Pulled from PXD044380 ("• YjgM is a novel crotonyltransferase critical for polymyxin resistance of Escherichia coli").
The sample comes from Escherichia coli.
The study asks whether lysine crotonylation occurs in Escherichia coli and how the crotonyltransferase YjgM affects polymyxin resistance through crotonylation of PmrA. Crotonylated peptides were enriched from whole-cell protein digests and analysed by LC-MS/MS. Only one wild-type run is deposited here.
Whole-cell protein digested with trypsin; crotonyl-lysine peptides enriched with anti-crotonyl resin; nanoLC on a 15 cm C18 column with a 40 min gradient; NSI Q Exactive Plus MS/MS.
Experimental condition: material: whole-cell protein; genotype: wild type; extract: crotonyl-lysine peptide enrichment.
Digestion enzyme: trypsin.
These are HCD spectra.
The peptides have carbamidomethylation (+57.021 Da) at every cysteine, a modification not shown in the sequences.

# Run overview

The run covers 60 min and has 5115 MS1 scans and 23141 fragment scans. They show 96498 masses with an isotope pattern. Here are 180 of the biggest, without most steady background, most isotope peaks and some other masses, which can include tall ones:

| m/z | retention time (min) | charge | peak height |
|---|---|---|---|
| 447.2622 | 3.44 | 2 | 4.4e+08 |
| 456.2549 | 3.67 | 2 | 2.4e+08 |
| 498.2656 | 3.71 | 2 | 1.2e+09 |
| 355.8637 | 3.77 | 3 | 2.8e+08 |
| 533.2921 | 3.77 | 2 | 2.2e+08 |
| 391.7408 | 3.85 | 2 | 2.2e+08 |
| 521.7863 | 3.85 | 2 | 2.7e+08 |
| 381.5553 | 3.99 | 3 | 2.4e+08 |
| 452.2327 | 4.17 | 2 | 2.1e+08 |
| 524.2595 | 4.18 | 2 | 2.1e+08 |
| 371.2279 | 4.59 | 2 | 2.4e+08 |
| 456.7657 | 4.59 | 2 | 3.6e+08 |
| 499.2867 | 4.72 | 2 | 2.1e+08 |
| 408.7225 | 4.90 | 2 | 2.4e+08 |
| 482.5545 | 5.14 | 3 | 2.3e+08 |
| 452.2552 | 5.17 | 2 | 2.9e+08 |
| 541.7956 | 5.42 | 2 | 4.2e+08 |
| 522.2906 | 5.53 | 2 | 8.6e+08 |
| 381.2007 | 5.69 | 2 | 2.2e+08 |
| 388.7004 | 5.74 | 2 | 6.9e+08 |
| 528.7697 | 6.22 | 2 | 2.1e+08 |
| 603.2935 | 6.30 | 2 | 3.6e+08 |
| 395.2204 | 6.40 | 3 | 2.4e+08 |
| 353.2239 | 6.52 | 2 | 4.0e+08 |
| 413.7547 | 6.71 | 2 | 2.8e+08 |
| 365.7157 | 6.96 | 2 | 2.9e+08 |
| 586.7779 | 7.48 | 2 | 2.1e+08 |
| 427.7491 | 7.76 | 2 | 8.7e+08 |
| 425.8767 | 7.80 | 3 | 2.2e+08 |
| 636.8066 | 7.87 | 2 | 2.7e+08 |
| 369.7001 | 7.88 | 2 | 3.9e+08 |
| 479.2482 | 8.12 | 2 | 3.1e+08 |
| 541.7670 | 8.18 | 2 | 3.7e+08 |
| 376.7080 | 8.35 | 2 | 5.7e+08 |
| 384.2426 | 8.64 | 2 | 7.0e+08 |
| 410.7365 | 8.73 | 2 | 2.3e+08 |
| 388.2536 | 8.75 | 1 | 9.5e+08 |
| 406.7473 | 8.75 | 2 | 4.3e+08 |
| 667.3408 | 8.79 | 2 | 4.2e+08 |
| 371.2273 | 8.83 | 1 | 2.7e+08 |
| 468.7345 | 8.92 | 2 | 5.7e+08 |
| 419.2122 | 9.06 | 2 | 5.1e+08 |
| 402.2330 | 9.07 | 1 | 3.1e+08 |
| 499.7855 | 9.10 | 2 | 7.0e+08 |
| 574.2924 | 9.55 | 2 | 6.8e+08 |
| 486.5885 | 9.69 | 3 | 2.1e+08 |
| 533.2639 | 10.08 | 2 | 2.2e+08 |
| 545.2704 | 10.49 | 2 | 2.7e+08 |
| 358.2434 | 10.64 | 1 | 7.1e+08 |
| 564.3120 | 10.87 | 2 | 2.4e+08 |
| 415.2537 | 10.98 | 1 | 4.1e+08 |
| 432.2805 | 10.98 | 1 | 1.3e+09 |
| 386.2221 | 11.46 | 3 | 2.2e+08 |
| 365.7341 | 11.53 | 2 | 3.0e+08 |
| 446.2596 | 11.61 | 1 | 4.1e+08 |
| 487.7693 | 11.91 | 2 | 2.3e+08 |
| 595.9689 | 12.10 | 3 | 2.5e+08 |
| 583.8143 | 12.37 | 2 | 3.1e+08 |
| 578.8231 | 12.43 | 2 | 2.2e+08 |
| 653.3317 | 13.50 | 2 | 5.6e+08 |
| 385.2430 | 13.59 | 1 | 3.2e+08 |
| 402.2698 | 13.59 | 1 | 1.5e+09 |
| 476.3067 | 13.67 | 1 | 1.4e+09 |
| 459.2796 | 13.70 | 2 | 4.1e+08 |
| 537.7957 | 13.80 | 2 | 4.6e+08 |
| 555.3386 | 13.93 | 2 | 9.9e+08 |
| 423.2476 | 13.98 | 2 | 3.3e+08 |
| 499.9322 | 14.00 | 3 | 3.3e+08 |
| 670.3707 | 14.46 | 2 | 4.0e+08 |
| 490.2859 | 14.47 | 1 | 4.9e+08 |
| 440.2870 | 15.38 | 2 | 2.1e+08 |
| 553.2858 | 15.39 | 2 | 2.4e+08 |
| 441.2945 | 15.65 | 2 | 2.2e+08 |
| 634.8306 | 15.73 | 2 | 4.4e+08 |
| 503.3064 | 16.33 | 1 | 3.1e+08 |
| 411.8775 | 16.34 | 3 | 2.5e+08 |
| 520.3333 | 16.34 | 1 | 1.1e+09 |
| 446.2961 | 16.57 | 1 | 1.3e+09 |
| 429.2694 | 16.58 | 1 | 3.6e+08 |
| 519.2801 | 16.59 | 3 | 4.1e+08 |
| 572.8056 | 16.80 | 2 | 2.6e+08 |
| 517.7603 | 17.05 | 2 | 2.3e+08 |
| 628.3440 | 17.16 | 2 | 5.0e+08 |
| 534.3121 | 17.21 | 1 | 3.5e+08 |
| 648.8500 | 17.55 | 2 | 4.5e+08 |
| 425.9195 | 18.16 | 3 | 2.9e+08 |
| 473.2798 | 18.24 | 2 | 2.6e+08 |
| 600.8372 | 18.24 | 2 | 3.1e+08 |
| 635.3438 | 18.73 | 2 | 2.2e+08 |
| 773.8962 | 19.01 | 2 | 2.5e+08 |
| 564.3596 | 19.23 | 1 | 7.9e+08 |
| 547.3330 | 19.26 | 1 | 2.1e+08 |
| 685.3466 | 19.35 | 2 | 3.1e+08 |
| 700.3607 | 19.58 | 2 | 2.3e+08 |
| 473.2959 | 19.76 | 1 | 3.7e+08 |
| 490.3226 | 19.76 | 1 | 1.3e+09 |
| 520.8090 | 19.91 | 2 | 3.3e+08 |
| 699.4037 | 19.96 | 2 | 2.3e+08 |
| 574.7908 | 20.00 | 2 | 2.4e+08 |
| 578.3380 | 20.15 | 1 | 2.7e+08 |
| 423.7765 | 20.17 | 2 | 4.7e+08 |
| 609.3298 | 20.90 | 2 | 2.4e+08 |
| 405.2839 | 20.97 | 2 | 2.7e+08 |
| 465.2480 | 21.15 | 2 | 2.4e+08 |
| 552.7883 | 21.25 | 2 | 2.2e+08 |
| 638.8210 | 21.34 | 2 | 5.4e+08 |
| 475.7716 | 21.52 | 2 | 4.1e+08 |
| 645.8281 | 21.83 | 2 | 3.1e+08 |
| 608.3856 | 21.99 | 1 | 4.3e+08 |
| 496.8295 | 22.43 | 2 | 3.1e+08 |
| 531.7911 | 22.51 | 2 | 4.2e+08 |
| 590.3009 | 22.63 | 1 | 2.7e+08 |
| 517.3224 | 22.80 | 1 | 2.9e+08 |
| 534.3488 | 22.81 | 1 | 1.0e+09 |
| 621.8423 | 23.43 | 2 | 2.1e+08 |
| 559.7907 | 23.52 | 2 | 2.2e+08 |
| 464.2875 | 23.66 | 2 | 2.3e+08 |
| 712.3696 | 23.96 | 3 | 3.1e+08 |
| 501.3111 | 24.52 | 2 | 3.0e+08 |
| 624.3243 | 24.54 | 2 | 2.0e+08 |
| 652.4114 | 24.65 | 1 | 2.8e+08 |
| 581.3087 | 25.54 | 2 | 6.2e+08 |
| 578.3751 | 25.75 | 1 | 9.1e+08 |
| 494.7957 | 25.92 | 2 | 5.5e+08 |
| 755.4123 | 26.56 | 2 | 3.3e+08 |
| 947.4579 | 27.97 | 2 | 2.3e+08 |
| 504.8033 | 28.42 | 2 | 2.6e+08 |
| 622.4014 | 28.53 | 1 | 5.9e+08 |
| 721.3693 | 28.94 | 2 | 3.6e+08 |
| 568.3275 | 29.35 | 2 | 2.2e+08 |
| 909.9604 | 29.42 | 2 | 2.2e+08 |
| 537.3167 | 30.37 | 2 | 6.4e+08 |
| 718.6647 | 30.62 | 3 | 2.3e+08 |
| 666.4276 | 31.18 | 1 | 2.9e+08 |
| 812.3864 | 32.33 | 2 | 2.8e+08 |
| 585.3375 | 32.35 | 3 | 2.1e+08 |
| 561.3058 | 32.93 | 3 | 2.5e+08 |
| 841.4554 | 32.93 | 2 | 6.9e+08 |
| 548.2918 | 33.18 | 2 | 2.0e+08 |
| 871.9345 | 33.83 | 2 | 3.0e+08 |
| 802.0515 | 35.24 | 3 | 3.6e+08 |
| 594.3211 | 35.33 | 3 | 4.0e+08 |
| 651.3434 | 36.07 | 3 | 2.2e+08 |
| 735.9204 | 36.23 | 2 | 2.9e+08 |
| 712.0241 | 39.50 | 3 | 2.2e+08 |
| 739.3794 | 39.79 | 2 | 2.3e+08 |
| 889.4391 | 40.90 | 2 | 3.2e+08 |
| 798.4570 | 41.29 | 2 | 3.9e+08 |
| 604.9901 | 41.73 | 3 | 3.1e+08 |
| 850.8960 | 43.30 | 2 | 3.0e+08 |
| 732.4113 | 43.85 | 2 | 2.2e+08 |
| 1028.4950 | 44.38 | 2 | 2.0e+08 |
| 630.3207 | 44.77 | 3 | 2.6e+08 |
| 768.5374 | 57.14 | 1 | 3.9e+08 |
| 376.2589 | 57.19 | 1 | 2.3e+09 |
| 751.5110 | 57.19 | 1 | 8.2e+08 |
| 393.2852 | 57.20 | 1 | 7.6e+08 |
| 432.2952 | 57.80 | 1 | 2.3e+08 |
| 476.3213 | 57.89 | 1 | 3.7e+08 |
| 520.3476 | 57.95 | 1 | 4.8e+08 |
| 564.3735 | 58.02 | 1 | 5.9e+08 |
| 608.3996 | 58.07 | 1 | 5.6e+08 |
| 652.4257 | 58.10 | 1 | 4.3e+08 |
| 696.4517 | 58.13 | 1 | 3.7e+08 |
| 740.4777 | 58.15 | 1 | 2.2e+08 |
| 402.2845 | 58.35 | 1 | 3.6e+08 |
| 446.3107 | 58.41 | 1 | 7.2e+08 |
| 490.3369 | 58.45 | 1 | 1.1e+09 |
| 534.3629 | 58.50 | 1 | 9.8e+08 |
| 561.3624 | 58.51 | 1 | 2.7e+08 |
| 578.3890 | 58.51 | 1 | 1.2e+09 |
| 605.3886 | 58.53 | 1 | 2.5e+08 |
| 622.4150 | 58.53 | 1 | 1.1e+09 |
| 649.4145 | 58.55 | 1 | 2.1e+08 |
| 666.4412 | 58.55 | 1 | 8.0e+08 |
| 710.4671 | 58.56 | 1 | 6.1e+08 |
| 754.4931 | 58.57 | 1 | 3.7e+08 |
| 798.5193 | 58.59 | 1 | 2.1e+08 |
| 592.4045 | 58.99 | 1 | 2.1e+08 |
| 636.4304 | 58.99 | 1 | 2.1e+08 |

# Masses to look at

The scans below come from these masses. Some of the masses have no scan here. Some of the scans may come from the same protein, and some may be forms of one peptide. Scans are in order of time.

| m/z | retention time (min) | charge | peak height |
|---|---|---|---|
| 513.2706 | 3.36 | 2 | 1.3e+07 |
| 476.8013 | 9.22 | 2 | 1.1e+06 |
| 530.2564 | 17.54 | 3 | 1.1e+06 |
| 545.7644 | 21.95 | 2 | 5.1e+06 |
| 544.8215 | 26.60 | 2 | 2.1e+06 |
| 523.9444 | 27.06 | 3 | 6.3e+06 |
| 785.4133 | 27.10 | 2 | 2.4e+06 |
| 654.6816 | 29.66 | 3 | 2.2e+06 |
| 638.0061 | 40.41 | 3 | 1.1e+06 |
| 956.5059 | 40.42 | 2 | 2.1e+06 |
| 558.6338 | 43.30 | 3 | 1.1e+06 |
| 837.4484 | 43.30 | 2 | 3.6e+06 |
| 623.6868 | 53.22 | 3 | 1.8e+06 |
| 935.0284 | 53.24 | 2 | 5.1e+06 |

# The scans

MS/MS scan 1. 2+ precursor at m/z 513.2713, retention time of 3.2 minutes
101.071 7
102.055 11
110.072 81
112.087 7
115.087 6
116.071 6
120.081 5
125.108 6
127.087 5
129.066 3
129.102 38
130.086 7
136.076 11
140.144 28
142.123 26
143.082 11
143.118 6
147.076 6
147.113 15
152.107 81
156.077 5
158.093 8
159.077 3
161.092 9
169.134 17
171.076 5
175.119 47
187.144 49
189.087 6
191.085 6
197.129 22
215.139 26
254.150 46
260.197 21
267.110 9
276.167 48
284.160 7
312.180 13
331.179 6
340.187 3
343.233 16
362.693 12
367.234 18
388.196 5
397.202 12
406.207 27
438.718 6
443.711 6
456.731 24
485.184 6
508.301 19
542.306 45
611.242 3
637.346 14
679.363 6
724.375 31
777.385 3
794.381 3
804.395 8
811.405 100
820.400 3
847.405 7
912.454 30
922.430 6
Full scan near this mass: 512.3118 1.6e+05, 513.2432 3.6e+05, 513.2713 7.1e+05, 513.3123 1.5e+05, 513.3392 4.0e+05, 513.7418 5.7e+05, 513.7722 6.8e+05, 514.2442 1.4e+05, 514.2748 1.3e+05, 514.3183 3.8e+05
Peak labels: 175.119 -> y1 +R, 312.180 -> y2 +H, 508.301 -> y3 +K[+68.0262], 637.346 -> y4 +E, 724.375 -> y5 +S, 362.693 -> y5^2, 811.405 -> y6 +S, 406.207 -> y6^2, 912.454 -> y7 +T, 456.731 -> y7^2, 215.139 -> b2 +LT, 158.093 -> y1-NH3, 794.381 -> y6-NH3, 397.202 -> y6-H2O^2, 197.129 -> b2-H2O, 284.160 -> b3-H2O, 187.144 -> a2, 161.092 -> int(TS-CO), 171.076 -> int(TS-H2O), 189.087 -> int(TS), 102.055 -> immonium E, 110.072 -> immonium H, 112.087 -> immonium R-NH3
Interpretation: LTSSEK[+68.0262]HR
Estimated probability: 0.99
Competing matches: nothing close
Source protein: Ribosomal protein uL3 glutamine methyltransferase (prmB, P39199)

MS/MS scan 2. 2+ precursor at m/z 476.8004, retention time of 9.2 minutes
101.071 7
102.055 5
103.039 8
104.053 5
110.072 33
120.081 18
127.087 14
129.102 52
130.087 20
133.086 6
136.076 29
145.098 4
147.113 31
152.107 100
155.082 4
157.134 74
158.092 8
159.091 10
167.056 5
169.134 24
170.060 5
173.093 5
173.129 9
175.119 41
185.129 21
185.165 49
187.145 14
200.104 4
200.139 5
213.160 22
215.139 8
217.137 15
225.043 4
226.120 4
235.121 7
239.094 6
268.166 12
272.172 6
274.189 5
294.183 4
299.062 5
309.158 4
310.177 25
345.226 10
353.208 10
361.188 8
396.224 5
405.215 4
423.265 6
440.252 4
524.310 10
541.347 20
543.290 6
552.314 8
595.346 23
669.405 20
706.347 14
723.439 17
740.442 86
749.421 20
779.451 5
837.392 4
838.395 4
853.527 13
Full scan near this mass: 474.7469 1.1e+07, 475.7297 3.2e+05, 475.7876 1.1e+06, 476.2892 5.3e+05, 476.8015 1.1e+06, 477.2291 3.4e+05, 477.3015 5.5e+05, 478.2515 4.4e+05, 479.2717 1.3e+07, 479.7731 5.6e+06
Peak labels: 175.119 -> y1 +R, 274.189 -> y2 +V, 345.226 -> y3 +A, 541.347 -> y4 +K[+68.0262], 669.405 -> y5 +Q, 740.442 -> y6 +A, 853.527 -> y7 +L, 213.160 -> b2 +VL, 158.092 -> y1-NH3, 185.165 -> a2, 396.224 -> int(AQK[+68.0262]), 101.071 -> immonium Q
Interpretation: VLAQK[+68.0262]AVR
Estimated probability: 0.99
Competing matches: nothing close
Source protein: Uncharacterized lipoprotein YbaY (ybaY, P77717)

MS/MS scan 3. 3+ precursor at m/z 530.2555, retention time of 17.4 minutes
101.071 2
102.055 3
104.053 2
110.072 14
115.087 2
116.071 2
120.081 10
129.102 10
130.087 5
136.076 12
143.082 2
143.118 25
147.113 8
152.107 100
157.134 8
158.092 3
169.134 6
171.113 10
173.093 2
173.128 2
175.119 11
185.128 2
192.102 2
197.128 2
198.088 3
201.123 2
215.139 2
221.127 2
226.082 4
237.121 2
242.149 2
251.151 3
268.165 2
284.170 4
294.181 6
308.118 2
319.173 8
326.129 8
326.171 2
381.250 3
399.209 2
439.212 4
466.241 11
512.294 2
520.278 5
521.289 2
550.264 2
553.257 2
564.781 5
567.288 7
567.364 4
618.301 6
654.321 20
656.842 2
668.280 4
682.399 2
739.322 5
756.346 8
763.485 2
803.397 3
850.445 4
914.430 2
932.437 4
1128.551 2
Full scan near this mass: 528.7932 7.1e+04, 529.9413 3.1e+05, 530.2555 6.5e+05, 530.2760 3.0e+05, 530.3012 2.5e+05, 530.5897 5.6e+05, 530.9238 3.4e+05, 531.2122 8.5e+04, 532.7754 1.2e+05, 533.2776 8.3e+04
Peak labels: 175.119 -> y1 +R, 319.173 -> y3 +GS, 466.241 -> y4 +F, 567.288 -> y5 +T, 654.321 -> y6 +S, 850.445 -> y7 +K[+68.0262], 326.129 -> b3 +GMH, 439.212 -> b4 +L, 553.257 -> b5 +N, 668.280 -> b6 +D, 739.322 -> b7 +A, 158.092 -> y1-NH3, 550.264 -> y5-NH3, 308.118 -> b3-H2O, 104.053 -> immonium M, 110.072 -> immonium H, 120.081 -> immonium F
Interpretation: GMHLNDAK[+68.0262]STFGSR
Estimated probability: 0.99
Competing matches: nothing close
Source protein: Probable endonuclease 4 (nfo, P0A6C2)

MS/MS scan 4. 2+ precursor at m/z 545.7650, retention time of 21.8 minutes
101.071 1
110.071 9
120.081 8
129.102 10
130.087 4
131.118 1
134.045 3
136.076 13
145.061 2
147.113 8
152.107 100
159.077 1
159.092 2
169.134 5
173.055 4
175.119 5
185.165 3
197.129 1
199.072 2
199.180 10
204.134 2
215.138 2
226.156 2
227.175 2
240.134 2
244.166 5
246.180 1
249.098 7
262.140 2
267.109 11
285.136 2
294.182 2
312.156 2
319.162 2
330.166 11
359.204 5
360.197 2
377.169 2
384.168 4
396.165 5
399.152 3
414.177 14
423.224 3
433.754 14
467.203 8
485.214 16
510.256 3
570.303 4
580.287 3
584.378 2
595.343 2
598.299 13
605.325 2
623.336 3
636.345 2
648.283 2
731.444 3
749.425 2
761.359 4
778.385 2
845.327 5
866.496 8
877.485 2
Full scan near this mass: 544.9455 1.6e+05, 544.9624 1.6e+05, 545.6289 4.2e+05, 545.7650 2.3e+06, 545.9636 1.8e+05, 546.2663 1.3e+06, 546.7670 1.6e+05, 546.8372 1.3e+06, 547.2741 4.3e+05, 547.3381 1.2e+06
Peak labels: 134.045 -> y1 +D, 330.166 -> y2 +K[+68.0262], 267.109 -> b2 +EH, 414.177 -> b3 +F, 485.214 -> b4 +A, 598.299 -> b5 +I, 761.359 -> b6 +Y, 312.156 -> y2-H2O, 249.098 -> b2-H2O, 396.165 -> b3-H2O, 467.203 -> b4-H2O, 580.287 -> b5-H2O, 570.303 -> a5, 110.071 -> immonium H, 120.081 -> immonium F, 136.076 -> immonium Y
Interpretation: EHFAIYK[+68.0262]D
Estimated probability: 0.99
Competing matches: nothing close
Source protein: Ribosomal protein uL3 glutamine methyltransferase (prmB, P39199)

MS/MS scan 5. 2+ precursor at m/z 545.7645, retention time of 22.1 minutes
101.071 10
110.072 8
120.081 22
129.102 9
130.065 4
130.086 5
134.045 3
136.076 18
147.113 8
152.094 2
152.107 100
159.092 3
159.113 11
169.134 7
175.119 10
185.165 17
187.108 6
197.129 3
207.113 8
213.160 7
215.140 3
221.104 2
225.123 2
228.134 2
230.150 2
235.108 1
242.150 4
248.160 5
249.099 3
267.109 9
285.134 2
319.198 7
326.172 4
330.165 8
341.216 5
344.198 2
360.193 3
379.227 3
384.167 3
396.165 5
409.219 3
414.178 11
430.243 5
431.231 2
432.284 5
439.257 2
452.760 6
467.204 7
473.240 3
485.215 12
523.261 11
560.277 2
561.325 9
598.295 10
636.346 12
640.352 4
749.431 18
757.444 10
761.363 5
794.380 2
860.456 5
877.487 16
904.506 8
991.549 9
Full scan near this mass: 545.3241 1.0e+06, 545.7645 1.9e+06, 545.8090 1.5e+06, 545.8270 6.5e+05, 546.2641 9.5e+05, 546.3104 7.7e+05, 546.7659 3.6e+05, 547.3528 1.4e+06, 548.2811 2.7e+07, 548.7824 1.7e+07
Same precursor as scan 4 and at about the same time. Shared peaks include that scan's b2, b3, b4, b5, b6, y1 and y2.
Peak labels: 134.045 -> y1 +D, 330.165 -> y2 +K[+68.0262], 267.109 -> b2 +EH, 414.178 -> b3 +F, 485.215 -> b4 +A, 598.295 -> b5 +I, 761.363 -> b6 +Y, 249.099 -> b2-H2O, 396.165 -> b3-H2O, 467.204 -> b4-H2O, 110.072 -> immonium H, 120.081 -> immonium F, 136.076 -> immonium Y
Interpretation: EHFAIYK[+68.0262]D
Estimated probability: 0.99
Competing matches: nothing close
Source protein: Ribosomal protein uL3 glutamine methyltransferase (prmB, P39199)

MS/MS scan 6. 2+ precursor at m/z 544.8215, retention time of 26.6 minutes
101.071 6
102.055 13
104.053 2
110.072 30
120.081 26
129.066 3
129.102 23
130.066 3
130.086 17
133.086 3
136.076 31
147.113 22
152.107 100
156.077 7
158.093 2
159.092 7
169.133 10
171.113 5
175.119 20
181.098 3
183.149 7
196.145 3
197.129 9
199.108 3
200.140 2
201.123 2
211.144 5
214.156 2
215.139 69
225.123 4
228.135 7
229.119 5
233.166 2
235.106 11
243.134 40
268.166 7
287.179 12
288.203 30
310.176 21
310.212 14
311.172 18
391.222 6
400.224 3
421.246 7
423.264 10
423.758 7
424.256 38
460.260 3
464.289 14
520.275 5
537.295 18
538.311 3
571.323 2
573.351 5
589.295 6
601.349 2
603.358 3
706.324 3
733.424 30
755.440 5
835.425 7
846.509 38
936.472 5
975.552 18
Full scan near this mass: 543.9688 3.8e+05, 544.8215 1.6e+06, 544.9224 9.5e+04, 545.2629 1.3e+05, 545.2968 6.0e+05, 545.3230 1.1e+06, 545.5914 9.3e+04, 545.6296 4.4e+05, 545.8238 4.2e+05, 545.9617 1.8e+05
Peak labels: 147.113 -> y1 +K, 310.176 -> y2 +Y, 423.264 -> y3 +L, 733.424 -> y5 +K[+68.0262]N, 846.509 -> y6 +I, 423.758 -> y6^2, 975.552 -> y7 +E, 243.134 -> b2 +LE, 129.102 -> y1-H2O, 130.086 -> y1-NH3, 520.275 -> y4-NH3, 225.123 -> b2-H2O, 215.139 -> a2, 424.256 -> int(IK[+68.0262]N), 102.055 -> immonium E, 136.076 -> immonium Y
Interpretation: LEIK[+68.0262]NLYK
Estimated probability: 0.99
Competing matches: nothing close
Source protein: Glycine betaine/proline betaine transport system ATP-binding protein ProV (proV, P14175)

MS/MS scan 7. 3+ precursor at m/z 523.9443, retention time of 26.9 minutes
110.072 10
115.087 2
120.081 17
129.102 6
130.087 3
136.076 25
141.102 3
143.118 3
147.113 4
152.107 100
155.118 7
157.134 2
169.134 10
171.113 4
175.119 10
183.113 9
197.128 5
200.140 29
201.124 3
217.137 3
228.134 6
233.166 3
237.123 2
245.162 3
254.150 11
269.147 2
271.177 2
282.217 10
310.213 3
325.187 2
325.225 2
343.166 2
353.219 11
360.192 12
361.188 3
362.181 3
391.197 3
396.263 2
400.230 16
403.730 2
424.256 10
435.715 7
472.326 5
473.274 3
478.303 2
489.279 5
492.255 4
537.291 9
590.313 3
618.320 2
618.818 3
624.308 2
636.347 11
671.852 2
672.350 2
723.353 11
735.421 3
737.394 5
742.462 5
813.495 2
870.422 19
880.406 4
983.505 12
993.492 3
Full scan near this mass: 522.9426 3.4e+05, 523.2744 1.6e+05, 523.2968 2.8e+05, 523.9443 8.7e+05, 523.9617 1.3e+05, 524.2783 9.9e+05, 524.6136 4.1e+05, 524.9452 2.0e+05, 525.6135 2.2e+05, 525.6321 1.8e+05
Peak labels: 175.119 -> y1 +R, 400.230 -> y3 +PQ, 537.291 -> y4 +H, 269.147 -> y4^2, 723.353 -> y6 +GE, 362.181 -> y6^2, 870.422 -> y7 +F, 435.715 -> y7^2, 983.505 -> y8 +I, 492.255 -> y8^2, 590.313 -> y9^2 +K[+68.0262], 671.852 -> y10^2 +Y, 228.134 -> b2 +NL, 391.197 -> b3 +Y, 200.140 -> a2, 473.274 -> int(LYK[+68.0262]), 110.072 -> immonium H, 120.081 -> immonium F, 136.076 -> immonium Y, 672.350 -> y10^2 isotope
Interpretation: NLYK[+68.0262]IFGEHPQR
Estimated probability: 0.99
Competing matches: nothing close
Source protein: Glycine betaine/proline betaine transport system ATP-binding protein ProV (proV, P14175)

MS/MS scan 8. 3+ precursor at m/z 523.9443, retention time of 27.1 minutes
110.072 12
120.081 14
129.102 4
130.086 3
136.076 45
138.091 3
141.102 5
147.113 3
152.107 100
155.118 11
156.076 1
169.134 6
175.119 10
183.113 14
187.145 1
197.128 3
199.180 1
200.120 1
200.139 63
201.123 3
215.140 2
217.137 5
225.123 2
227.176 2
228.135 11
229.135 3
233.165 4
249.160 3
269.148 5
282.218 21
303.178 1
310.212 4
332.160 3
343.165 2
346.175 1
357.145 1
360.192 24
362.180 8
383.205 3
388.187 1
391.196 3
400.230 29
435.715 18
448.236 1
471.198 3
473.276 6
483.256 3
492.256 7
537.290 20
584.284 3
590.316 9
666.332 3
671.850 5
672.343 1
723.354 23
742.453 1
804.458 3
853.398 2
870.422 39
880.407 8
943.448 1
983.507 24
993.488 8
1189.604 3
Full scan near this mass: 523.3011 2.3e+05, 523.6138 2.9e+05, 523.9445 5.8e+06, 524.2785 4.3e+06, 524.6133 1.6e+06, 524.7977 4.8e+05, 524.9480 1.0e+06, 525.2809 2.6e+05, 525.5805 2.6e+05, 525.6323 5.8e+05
The same precursor as scan 7 and at about the same time. Recurring here: that scan's y6, y6^2, y7, y7^2, y8, y8^2, y9^2 and y10^2.
Peak labels: 175.119 -> y1 +R, 303.178 -> y2 +Q, 400.230 -> y3 +P, 537.290 -> y4 +H, 269.148 -> y4^2, 666.332 -> y5 +E, 723.354 -> y6 +G, 362.180 -> y6^2, 870.422 -> y7 +F, 435.715 -> y7^2, 983.507 -> y8 +I, 492.256 -> y8^2, 590.316 -> y9^2 +K[+68.0262], 671.850 -> y10^2 +Y, 448.236 -> y10^3, 228.135 -> b2 +NL, 391.196 -> b3 +Y, 383.205 -> y3-NH3, 853.398 -> y7-NH3, 483.256 -> y8-H2O^2, 200.139 -> a2, 282.218 -> int(K[+68.0262]I-CO), 310.212 -> int(K[+68.0262]I), 360.192 -> int(YK[+68.0262]), 471.198 -> int(FGEH), 473.276 -> int(LYK[+68.0262]), 110.072 -> immonium H, 120.081 -> immonium F, 136.076 -> immonium Y
Interpretation: NLYK[+68.0262]IFGEHPQR
Estimated probability: 0.99
Competing matches: nothing close
Source protein: Glycine betaine/proline betaine transport system ATP-binding protein ProV (proV, P14175)

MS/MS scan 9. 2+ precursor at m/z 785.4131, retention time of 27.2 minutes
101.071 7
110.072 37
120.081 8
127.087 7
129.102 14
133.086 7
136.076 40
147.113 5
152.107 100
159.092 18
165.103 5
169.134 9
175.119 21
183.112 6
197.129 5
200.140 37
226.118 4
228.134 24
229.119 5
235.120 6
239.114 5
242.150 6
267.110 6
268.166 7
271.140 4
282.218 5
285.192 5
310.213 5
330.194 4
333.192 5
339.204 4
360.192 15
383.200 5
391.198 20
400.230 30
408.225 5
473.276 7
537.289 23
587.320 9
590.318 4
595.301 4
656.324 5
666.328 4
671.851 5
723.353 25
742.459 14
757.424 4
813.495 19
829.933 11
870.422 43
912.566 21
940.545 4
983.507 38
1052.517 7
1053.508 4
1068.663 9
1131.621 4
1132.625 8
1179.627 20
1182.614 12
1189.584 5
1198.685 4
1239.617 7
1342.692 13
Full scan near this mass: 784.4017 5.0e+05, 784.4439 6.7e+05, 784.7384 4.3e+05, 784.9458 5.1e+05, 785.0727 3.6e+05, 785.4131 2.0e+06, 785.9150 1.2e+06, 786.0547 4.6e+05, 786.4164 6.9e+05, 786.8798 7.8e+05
Same neutral mass as scan 7, in a different charge state and at about the same time. Recurring here: that scan's y1, y3, y4, y6, y7, y8, y9^2 and y10^2.
Peak labels: 175.119 -> y1 +R, 400.230 -> y3 +PQ, 537.289 -> y4 +H, 666.328 -> y5 +E, 723.353 -> y6 +G, 870.422 -> y7 +F, 983.507 -> y8 +I, 1179.627 -> y9 +K[+68.0262], 590.318 -> y9^2, 1342.692 -> y10 +Y, 671.851 -> y10^2, 228.134 -> b2 +NL, 391.198 -> b3 +Y, 587.320 -> b4 +K[+68.0262], 200.140 -> a2, 226.118 -> int(PQ), 235.120 -> int(HP), 239.114 -> int(EH-CO), 267.110 -> int(EH), 282.218 -> int(K[+68.0262]I-CO), 310.213 -> int(K[+68.0262]I), 360.192 -> int(YK[+68.0262]), 473.276 -> int(LYK[+68.0262]), 101.071 -> immonium Q, 110.072 -> immonium H, 120.081 -> immonium F, 136.076 -> immonium Y
Interpretation: NLYK[+68.0262]IFGEHPQR
Estimated probability: 0.99
Competing matches: nothing close
Source protein: Glycine betaine/proline betaine transport system ATP-binding protein ProV (proV, P14175)

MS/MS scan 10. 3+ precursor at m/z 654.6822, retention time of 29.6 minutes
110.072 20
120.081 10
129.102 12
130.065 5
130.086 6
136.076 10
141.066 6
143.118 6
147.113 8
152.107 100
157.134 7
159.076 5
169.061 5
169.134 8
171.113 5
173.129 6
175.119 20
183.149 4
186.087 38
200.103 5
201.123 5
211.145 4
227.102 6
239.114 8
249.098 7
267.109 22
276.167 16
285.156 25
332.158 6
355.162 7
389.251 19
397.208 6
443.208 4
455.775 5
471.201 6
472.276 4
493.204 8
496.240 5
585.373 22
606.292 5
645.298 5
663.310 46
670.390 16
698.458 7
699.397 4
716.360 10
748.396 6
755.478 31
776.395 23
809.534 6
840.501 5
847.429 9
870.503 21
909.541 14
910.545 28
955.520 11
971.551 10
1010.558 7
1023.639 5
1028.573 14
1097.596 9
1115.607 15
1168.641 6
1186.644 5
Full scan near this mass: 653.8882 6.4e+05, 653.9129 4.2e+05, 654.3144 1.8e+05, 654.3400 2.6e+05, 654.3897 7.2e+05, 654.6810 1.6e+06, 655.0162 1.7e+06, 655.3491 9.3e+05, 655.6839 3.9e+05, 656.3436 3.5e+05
Peak labels: 175.119 -> y1 +R, 276.167 -> y2 +T, 389.251 -> y3 +L, 585.373 -> y4 +K[+68.0262], 698.458 -> y5 +L, 755.478 -> y6 +G, 870.503 -> y7 +D, 971.551 -> y8 +T, 1028.573 -> y9 +G, 1115.607 -> y10 +S, 1186.644 -> y11 +A, 267.109 -> b2 +HE, 493.204 -> b4 +PE, 606.292 -> b5 +L, 663.310 -> b6 +G, 332.158 -> b6^2, 776.395 -> b7 +L, 847.429 -> b8 +A, 1010.558 -> y9-H2O, 1097.596 -> y10-H2O, 1168.641 -> y11-H2O, 249.098 -> b2-H2O, 645.298 -> b6-H2O, 239.114 -> a2, 748.396 -> a7, 141.066 -> int(AS-H2O), 143.118 -> int(LG-CO), 159.076 -> int(AS), 171.113 -> int(LG), 227.102 -> int(EP), 397.208 -> int(PELG), 110.072 -> immonium H
Interpretation: HEPELGLASGTDGLK[+68.0262]LTR
Estimated probability: 0.99
Competing matches: nothing close
Source protein: Ribosomal protein uL3 glutamine methyltransferase (prmB, P39199)

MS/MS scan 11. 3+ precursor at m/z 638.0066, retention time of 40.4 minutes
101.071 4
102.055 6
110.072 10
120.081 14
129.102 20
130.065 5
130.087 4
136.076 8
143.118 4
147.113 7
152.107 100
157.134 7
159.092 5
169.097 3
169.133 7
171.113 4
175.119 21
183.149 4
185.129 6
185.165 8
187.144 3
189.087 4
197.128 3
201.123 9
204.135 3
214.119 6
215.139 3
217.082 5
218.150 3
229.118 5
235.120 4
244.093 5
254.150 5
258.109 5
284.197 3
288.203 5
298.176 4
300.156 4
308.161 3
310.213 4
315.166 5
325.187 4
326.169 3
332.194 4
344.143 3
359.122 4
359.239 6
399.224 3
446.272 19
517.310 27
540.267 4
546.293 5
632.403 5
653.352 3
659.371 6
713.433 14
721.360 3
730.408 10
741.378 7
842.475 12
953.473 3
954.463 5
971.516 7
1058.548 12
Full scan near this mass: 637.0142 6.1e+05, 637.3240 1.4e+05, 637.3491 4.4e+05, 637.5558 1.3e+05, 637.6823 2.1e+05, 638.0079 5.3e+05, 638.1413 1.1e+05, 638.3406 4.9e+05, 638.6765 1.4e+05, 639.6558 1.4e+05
Peak labels: 175.119 -> y1 +R, 288.203 -> y2 +I, 359.239 -> y3 +A, 446.272 -> y4 +S, 517.310 -> y5 +A, 713.433 -> y6 +K[+68.0262], 842.475 -> y7 +E, 971.516 -> y8 +E, 1058.548 -> y9 +S, 214.119 -> b2 +VN, 741.378 -> b7, 315.166 -> a3, 284.197 -> int(LGL), 359.122 -> int(NED), 399.224 -> int(DLGL), 102.055 -> immonium E
Interpretation: VNEDLGLLSEEK[+68.0262]ASAIR
Estimated probability: 0.99
Competing matches: nothing close
Source protein: Fumarate hydratase class II (fumC, Q8X769)

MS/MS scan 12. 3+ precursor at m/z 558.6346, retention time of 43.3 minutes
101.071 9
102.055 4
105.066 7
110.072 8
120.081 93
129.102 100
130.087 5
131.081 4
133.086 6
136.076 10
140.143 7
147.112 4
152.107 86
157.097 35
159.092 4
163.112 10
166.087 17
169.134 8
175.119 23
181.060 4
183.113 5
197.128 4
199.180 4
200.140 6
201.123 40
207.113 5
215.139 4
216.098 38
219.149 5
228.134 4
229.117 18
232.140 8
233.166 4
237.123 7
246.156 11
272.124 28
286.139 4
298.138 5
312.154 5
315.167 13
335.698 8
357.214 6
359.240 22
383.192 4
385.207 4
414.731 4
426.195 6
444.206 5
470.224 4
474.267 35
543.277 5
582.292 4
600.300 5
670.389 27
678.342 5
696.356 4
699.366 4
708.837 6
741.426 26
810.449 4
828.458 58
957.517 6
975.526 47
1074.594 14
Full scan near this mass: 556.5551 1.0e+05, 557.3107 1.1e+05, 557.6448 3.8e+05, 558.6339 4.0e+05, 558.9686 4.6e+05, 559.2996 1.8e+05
Peak labels: 175.119 -> y1 +R, 246.156 -> y2 +A, 359.240 -> y3 +I, 474.267 -> y4 +D, 670.389 -> y5 +K[+68.0262], 335.698 -> y5^2, 741.426 -> y6 +A, 828.458 -> y7 +S, 414.731 -> y7^2, 975.526 -> y8 +F, 1074.594 -> y9 +V, 157.097 -> b2 +GV, 272.124 -> b3 +D, 385.207 -> b4 +I, 600.300 -> b6 +SQ, 699.366 -> b7 +V, 810.449 -> y7-H2O, 957.517 -> y8-H2O, 582.292 -> b6-H2O, 129.102 -> a2, 357.214 -> a4, 183.113 -> int(IS-H2O), 200.140 -> int(QV-CO), 201.123 -> int(IS), 216.098 -> int(SQ), 228.134 -> int(QV), 229.117 -> int(DI), 312.154 -> int(K[+68.0262]D), 315.167 -> int(SQV), 383.192 -> int(AK[+68.0262]D), 444.206 -> int(DISQ), 470.224 -> int(SAK[+68.0262]D), 101.071 -> immonium Q, 120.081 -> immonium F
Interpretation: GVDISQVFSAK[+68.0262]DIAR
Estimated probability: 0.99
Competing matches: nothing close
Source protein: Glycine betaine/proline betaine transport system ATP-binding protein ProV (proV, P14175)

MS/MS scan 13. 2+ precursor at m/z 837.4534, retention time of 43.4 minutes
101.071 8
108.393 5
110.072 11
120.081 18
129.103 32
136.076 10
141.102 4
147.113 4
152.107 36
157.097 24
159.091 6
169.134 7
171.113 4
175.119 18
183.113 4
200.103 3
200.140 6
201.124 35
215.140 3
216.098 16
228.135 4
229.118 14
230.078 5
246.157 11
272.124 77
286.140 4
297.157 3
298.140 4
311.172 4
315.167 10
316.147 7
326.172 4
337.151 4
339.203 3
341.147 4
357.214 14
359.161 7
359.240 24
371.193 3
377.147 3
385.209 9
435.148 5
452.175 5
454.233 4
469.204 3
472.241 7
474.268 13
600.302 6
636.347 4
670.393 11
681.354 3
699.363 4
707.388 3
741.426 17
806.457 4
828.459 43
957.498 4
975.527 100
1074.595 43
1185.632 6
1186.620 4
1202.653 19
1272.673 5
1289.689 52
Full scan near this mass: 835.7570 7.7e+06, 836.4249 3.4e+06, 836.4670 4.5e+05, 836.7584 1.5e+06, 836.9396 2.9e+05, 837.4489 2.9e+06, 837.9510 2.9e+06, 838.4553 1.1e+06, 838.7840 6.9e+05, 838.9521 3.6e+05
The same neutral mass as scan 12, in a different charge state and at about the same time. The peaks in common include that scan's y2, y3, y4, y5, y6, y7, y8 and y9.
Peak labels: 175.119 -> y1 +R, 246.157 -> y2 +A, 359.240 -> y3 +I, 474.268 -> y4 +D, 670.393 -> y5 +K[+68.0262], 741.426 -> y6 +A, 828.459 -> y7 +S, 975.527 -> y8 +F, 1074.595 -> y9 +V, 1202.653 -> y10 +Q, 1289.689 -> y11 +S, 157.097 -> b2 +GV, 272.124 -> b3 +D, 385.209 -> b4 +I, 472.241 -> b5 +S, 600.302 -> b6 +Q, 699.363 -> b7 +V, 1185.632 -> y10-NH3, 636.347 -> y11-H2O^2, 454.233 -> b5-H2O, 681.354 -> b7-H2O, 129.103 -> a2, 357.214 -> a4, 183.113 -> int(IS-H2O), 200.140 -> int(QV-CO), 201.124 -> int(IS), 216.098 -> int(SQ), 228.135 -> int(QV), 229.118 -> int(DI), 297.157 -> int(SQV-H2O), 315.167 -> int(SQV), 101.071 -> immonium Q, 120.081 -> immonium F
Interpretation: GVDISQVFSAK[+68.0262]DIAR
Estimated probability: 0.90
Competing matches: nothing close
Source protein: Glycine betaine/proline betaine transport system ATP-binding protein ProV (proV, P14175)

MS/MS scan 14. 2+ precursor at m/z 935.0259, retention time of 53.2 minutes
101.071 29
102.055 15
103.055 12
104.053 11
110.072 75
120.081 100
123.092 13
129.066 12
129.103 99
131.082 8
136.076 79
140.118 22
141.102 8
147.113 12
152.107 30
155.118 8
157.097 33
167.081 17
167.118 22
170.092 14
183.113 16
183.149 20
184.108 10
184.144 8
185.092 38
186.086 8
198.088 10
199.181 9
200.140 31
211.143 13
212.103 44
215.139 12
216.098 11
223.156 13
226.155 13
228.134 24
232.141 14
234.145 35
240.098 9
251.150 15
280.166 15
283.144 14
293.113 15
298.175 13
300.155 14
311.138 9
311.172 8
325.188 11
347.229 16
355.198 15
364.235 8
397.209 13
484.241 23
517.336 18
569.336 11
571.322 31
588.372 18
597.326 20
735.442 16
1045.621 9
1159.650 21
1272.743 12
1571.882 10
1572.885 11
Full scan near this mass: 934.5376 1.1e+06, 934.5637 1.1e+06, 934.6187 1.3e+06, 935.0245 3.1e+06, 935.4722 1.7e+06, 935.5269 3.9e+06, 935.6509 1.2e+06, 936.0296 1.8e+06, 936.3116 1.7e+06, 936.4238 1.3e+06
Peak labels: 147.113 -> y1 +K, 234.145 -> y2 +S, 347.229 -> y3 +I, 517.336 -> y5 +GL, 588.372 -> y6 +A, 735.442 -> y7 +F, 1159.650 -> y10 +NNK[+68.0262], 1272.743 -> y11 +I, 1571.882 -> y14 +GEL, 185.092 -> b2 +SP, 298.175 -> b3 +I, 355.198 -> b4 +G, 484.241 -> b5 +E, 597.326 -> b6 +L, 129.103 -> y1-H2O, 571.322 -> y10-H2O^2, 167.081 -> b2-H2O, 280.166 -> b3-H2O, 157.097 -> a2, 300.155 -> int(IGE), 397.209 -> int(PIGE), 102.055 -> immonium E, 120.081 -> immonium F, 1572.885 -> y14 isotope
Interpretation: SPIGELINNK[+68.0262]FAGLISK
Estimated probability: 0.99
Competing matches: nothing close
Source protein: Ribosomal protein uL3 glutamine methyltransferase (prmB, P39199)

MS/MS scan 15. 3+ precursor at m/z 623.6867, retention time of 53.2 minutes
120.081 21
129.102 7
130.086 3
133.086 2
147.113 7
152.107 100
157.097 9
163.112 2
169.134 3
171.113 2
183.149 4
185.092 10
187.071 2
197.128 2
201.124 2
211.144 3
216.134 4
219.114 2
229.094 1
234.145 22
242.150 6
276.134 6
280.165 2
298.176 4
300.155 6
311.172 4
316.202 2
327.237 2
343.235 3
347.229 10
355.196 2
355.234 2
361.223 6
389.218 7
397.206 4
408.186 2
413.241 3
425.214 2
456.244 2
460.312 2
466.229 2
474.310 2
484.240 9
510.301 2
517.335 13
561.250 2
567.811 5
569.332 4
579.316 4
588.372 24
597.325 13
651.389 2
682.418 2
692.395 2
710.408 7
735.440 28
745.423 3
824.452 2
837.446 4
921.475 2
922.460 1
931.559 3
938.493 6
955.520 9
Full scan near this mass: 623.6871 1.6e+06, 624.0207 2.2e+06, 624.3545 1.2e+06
Same neutral mass as scan 14, in a different charge state and at about the same time. The peaks in common include scan 14's b5, b6, y1, y2, y3, y5, y6 and y7.
Peak labels: 147.113 -> y1 +K, 234.145 -> y2 +S, 347.229 -> y3 +I, 460.312 -> y4 +L, 517.335 -> y5 +G, 588.372 -> y6 +A, 735.440 -> y7 +F, 931.559 -> y8 +K[+68.0262], 185.092 -> b2 +SP, 298.176 -> b3 +I, 355.196 -> b4 +G, 484.240 -> b5 +E, 597.325 -> b6 +L, 710.408 -> b7 +I, 824.452 -> b8 +N, 938.493 -> b9 +N, 567.811 -> b10^2 +K[+68.0262], 129.102 -> y1-H2O, 130.086 -> y1-NH3, 216.134 -> y2-H2O, 280.165 -> b3-H2O, 466.229 -> b5-H2O, 579.316 -> b6-H2O, 692.395 -> b7-H2O, 921.475 -> b9-NH3, 157.097 -> a2, 456.244 -> a5, 569.332 -> a6, 171.113 -> int(IG), 183.149 -> int(PI-CO), 187.071 -> int(GE), 201.124 -> int(IS), 211.144 -> int(PI), 219.114 -> int(FA), 229.094 -> int(NN), 242.150 -> int(AGL), 276.134 -> int(FAG), 300.155 -> int(IGE), 311.172 -> int(NK[+68.0262]), 355.234 -> int(AGLI), 389.218 -> int(FAGL), 397.206 -> int(PIGE), 413.241 -> int(IGEL), 425.214 -> int(NNK[+68.0262]), 120.081 -> immonium F
Interpretation: SPIGELINNK[+68.0262]FAGLISK
Estimated probability: 0.99
Competing matches: nothing close
Source protein: Ribosomal protein uL3 glutamine methyltransferase (prmB, P39199)

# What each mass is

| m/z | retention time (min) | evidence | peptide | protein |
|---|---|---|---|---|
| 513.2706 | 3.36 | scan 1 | LTSSEK[+68.0262]HR | prmB |
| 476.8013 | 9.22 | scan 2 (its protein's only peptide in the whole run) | VLAQK[+68.0262]AVR | ybaY (rests on one peptide) |
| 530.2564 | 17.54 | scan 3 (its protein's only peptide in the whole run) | GMHLNDAK[+68.0262]STFGSR | nfo (rests on one peptide) |
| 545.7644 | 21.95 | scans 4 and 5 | EHFAIYK[+68.0262]D | prmB |
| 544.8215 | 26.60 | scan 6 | LEIK[+68.0262]NLYK | proV |
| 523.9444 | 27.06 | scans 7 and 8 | NLYK[+68.0262]IFGEHPQR | proV |
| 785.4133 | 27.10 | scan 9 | NLYK[+68.0262]IFGEHPQR | proV |
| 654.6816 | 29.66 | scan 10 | HEPELGLASGTDGLK[+68.0262]LTR | prmB |
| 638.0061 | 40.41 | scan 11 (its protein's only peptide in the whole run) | VNEDLGLLSEEK[+68.0262]ASAIR | fumC (rests on one peptide) |
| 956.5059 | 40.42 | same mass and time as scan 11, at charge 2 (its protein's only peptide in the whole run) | VNEDLGLLSEEK[+68.0262]ASAIR | fumC (rests on one peptide) |
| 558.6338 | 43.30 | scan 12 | GVDISQVFSAK[+68.0262]DIAR | proV |
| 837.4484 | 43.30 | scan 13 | GVDISQVFSAK[+68.0262]DIAR | proV |
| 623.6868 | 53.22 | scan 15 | SPIGELINNK[+68.0262]FAGLISK | prmB |
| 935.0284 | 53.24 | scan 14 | SPIGELINNK[+68.0262]FAGLISK | prmB |

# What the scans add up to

- Scans 1, 4, 5, 10, 14 and 15: 4 peptides of Ribosomal protein uL3 glutamine methyltransferase (prmB, P39199). These scans cover residues 68-75, 115-131, 225-242 and 303-310 of its 310 residues.
- Scans 6, 7, 8, 9, 12 and 13: 3 peptides of Glycine betaine/proline betaine transport system ATP-binding protein ProV (proV, P14175). These scans cover residues 5-20 and 267-281 of its 400 residues.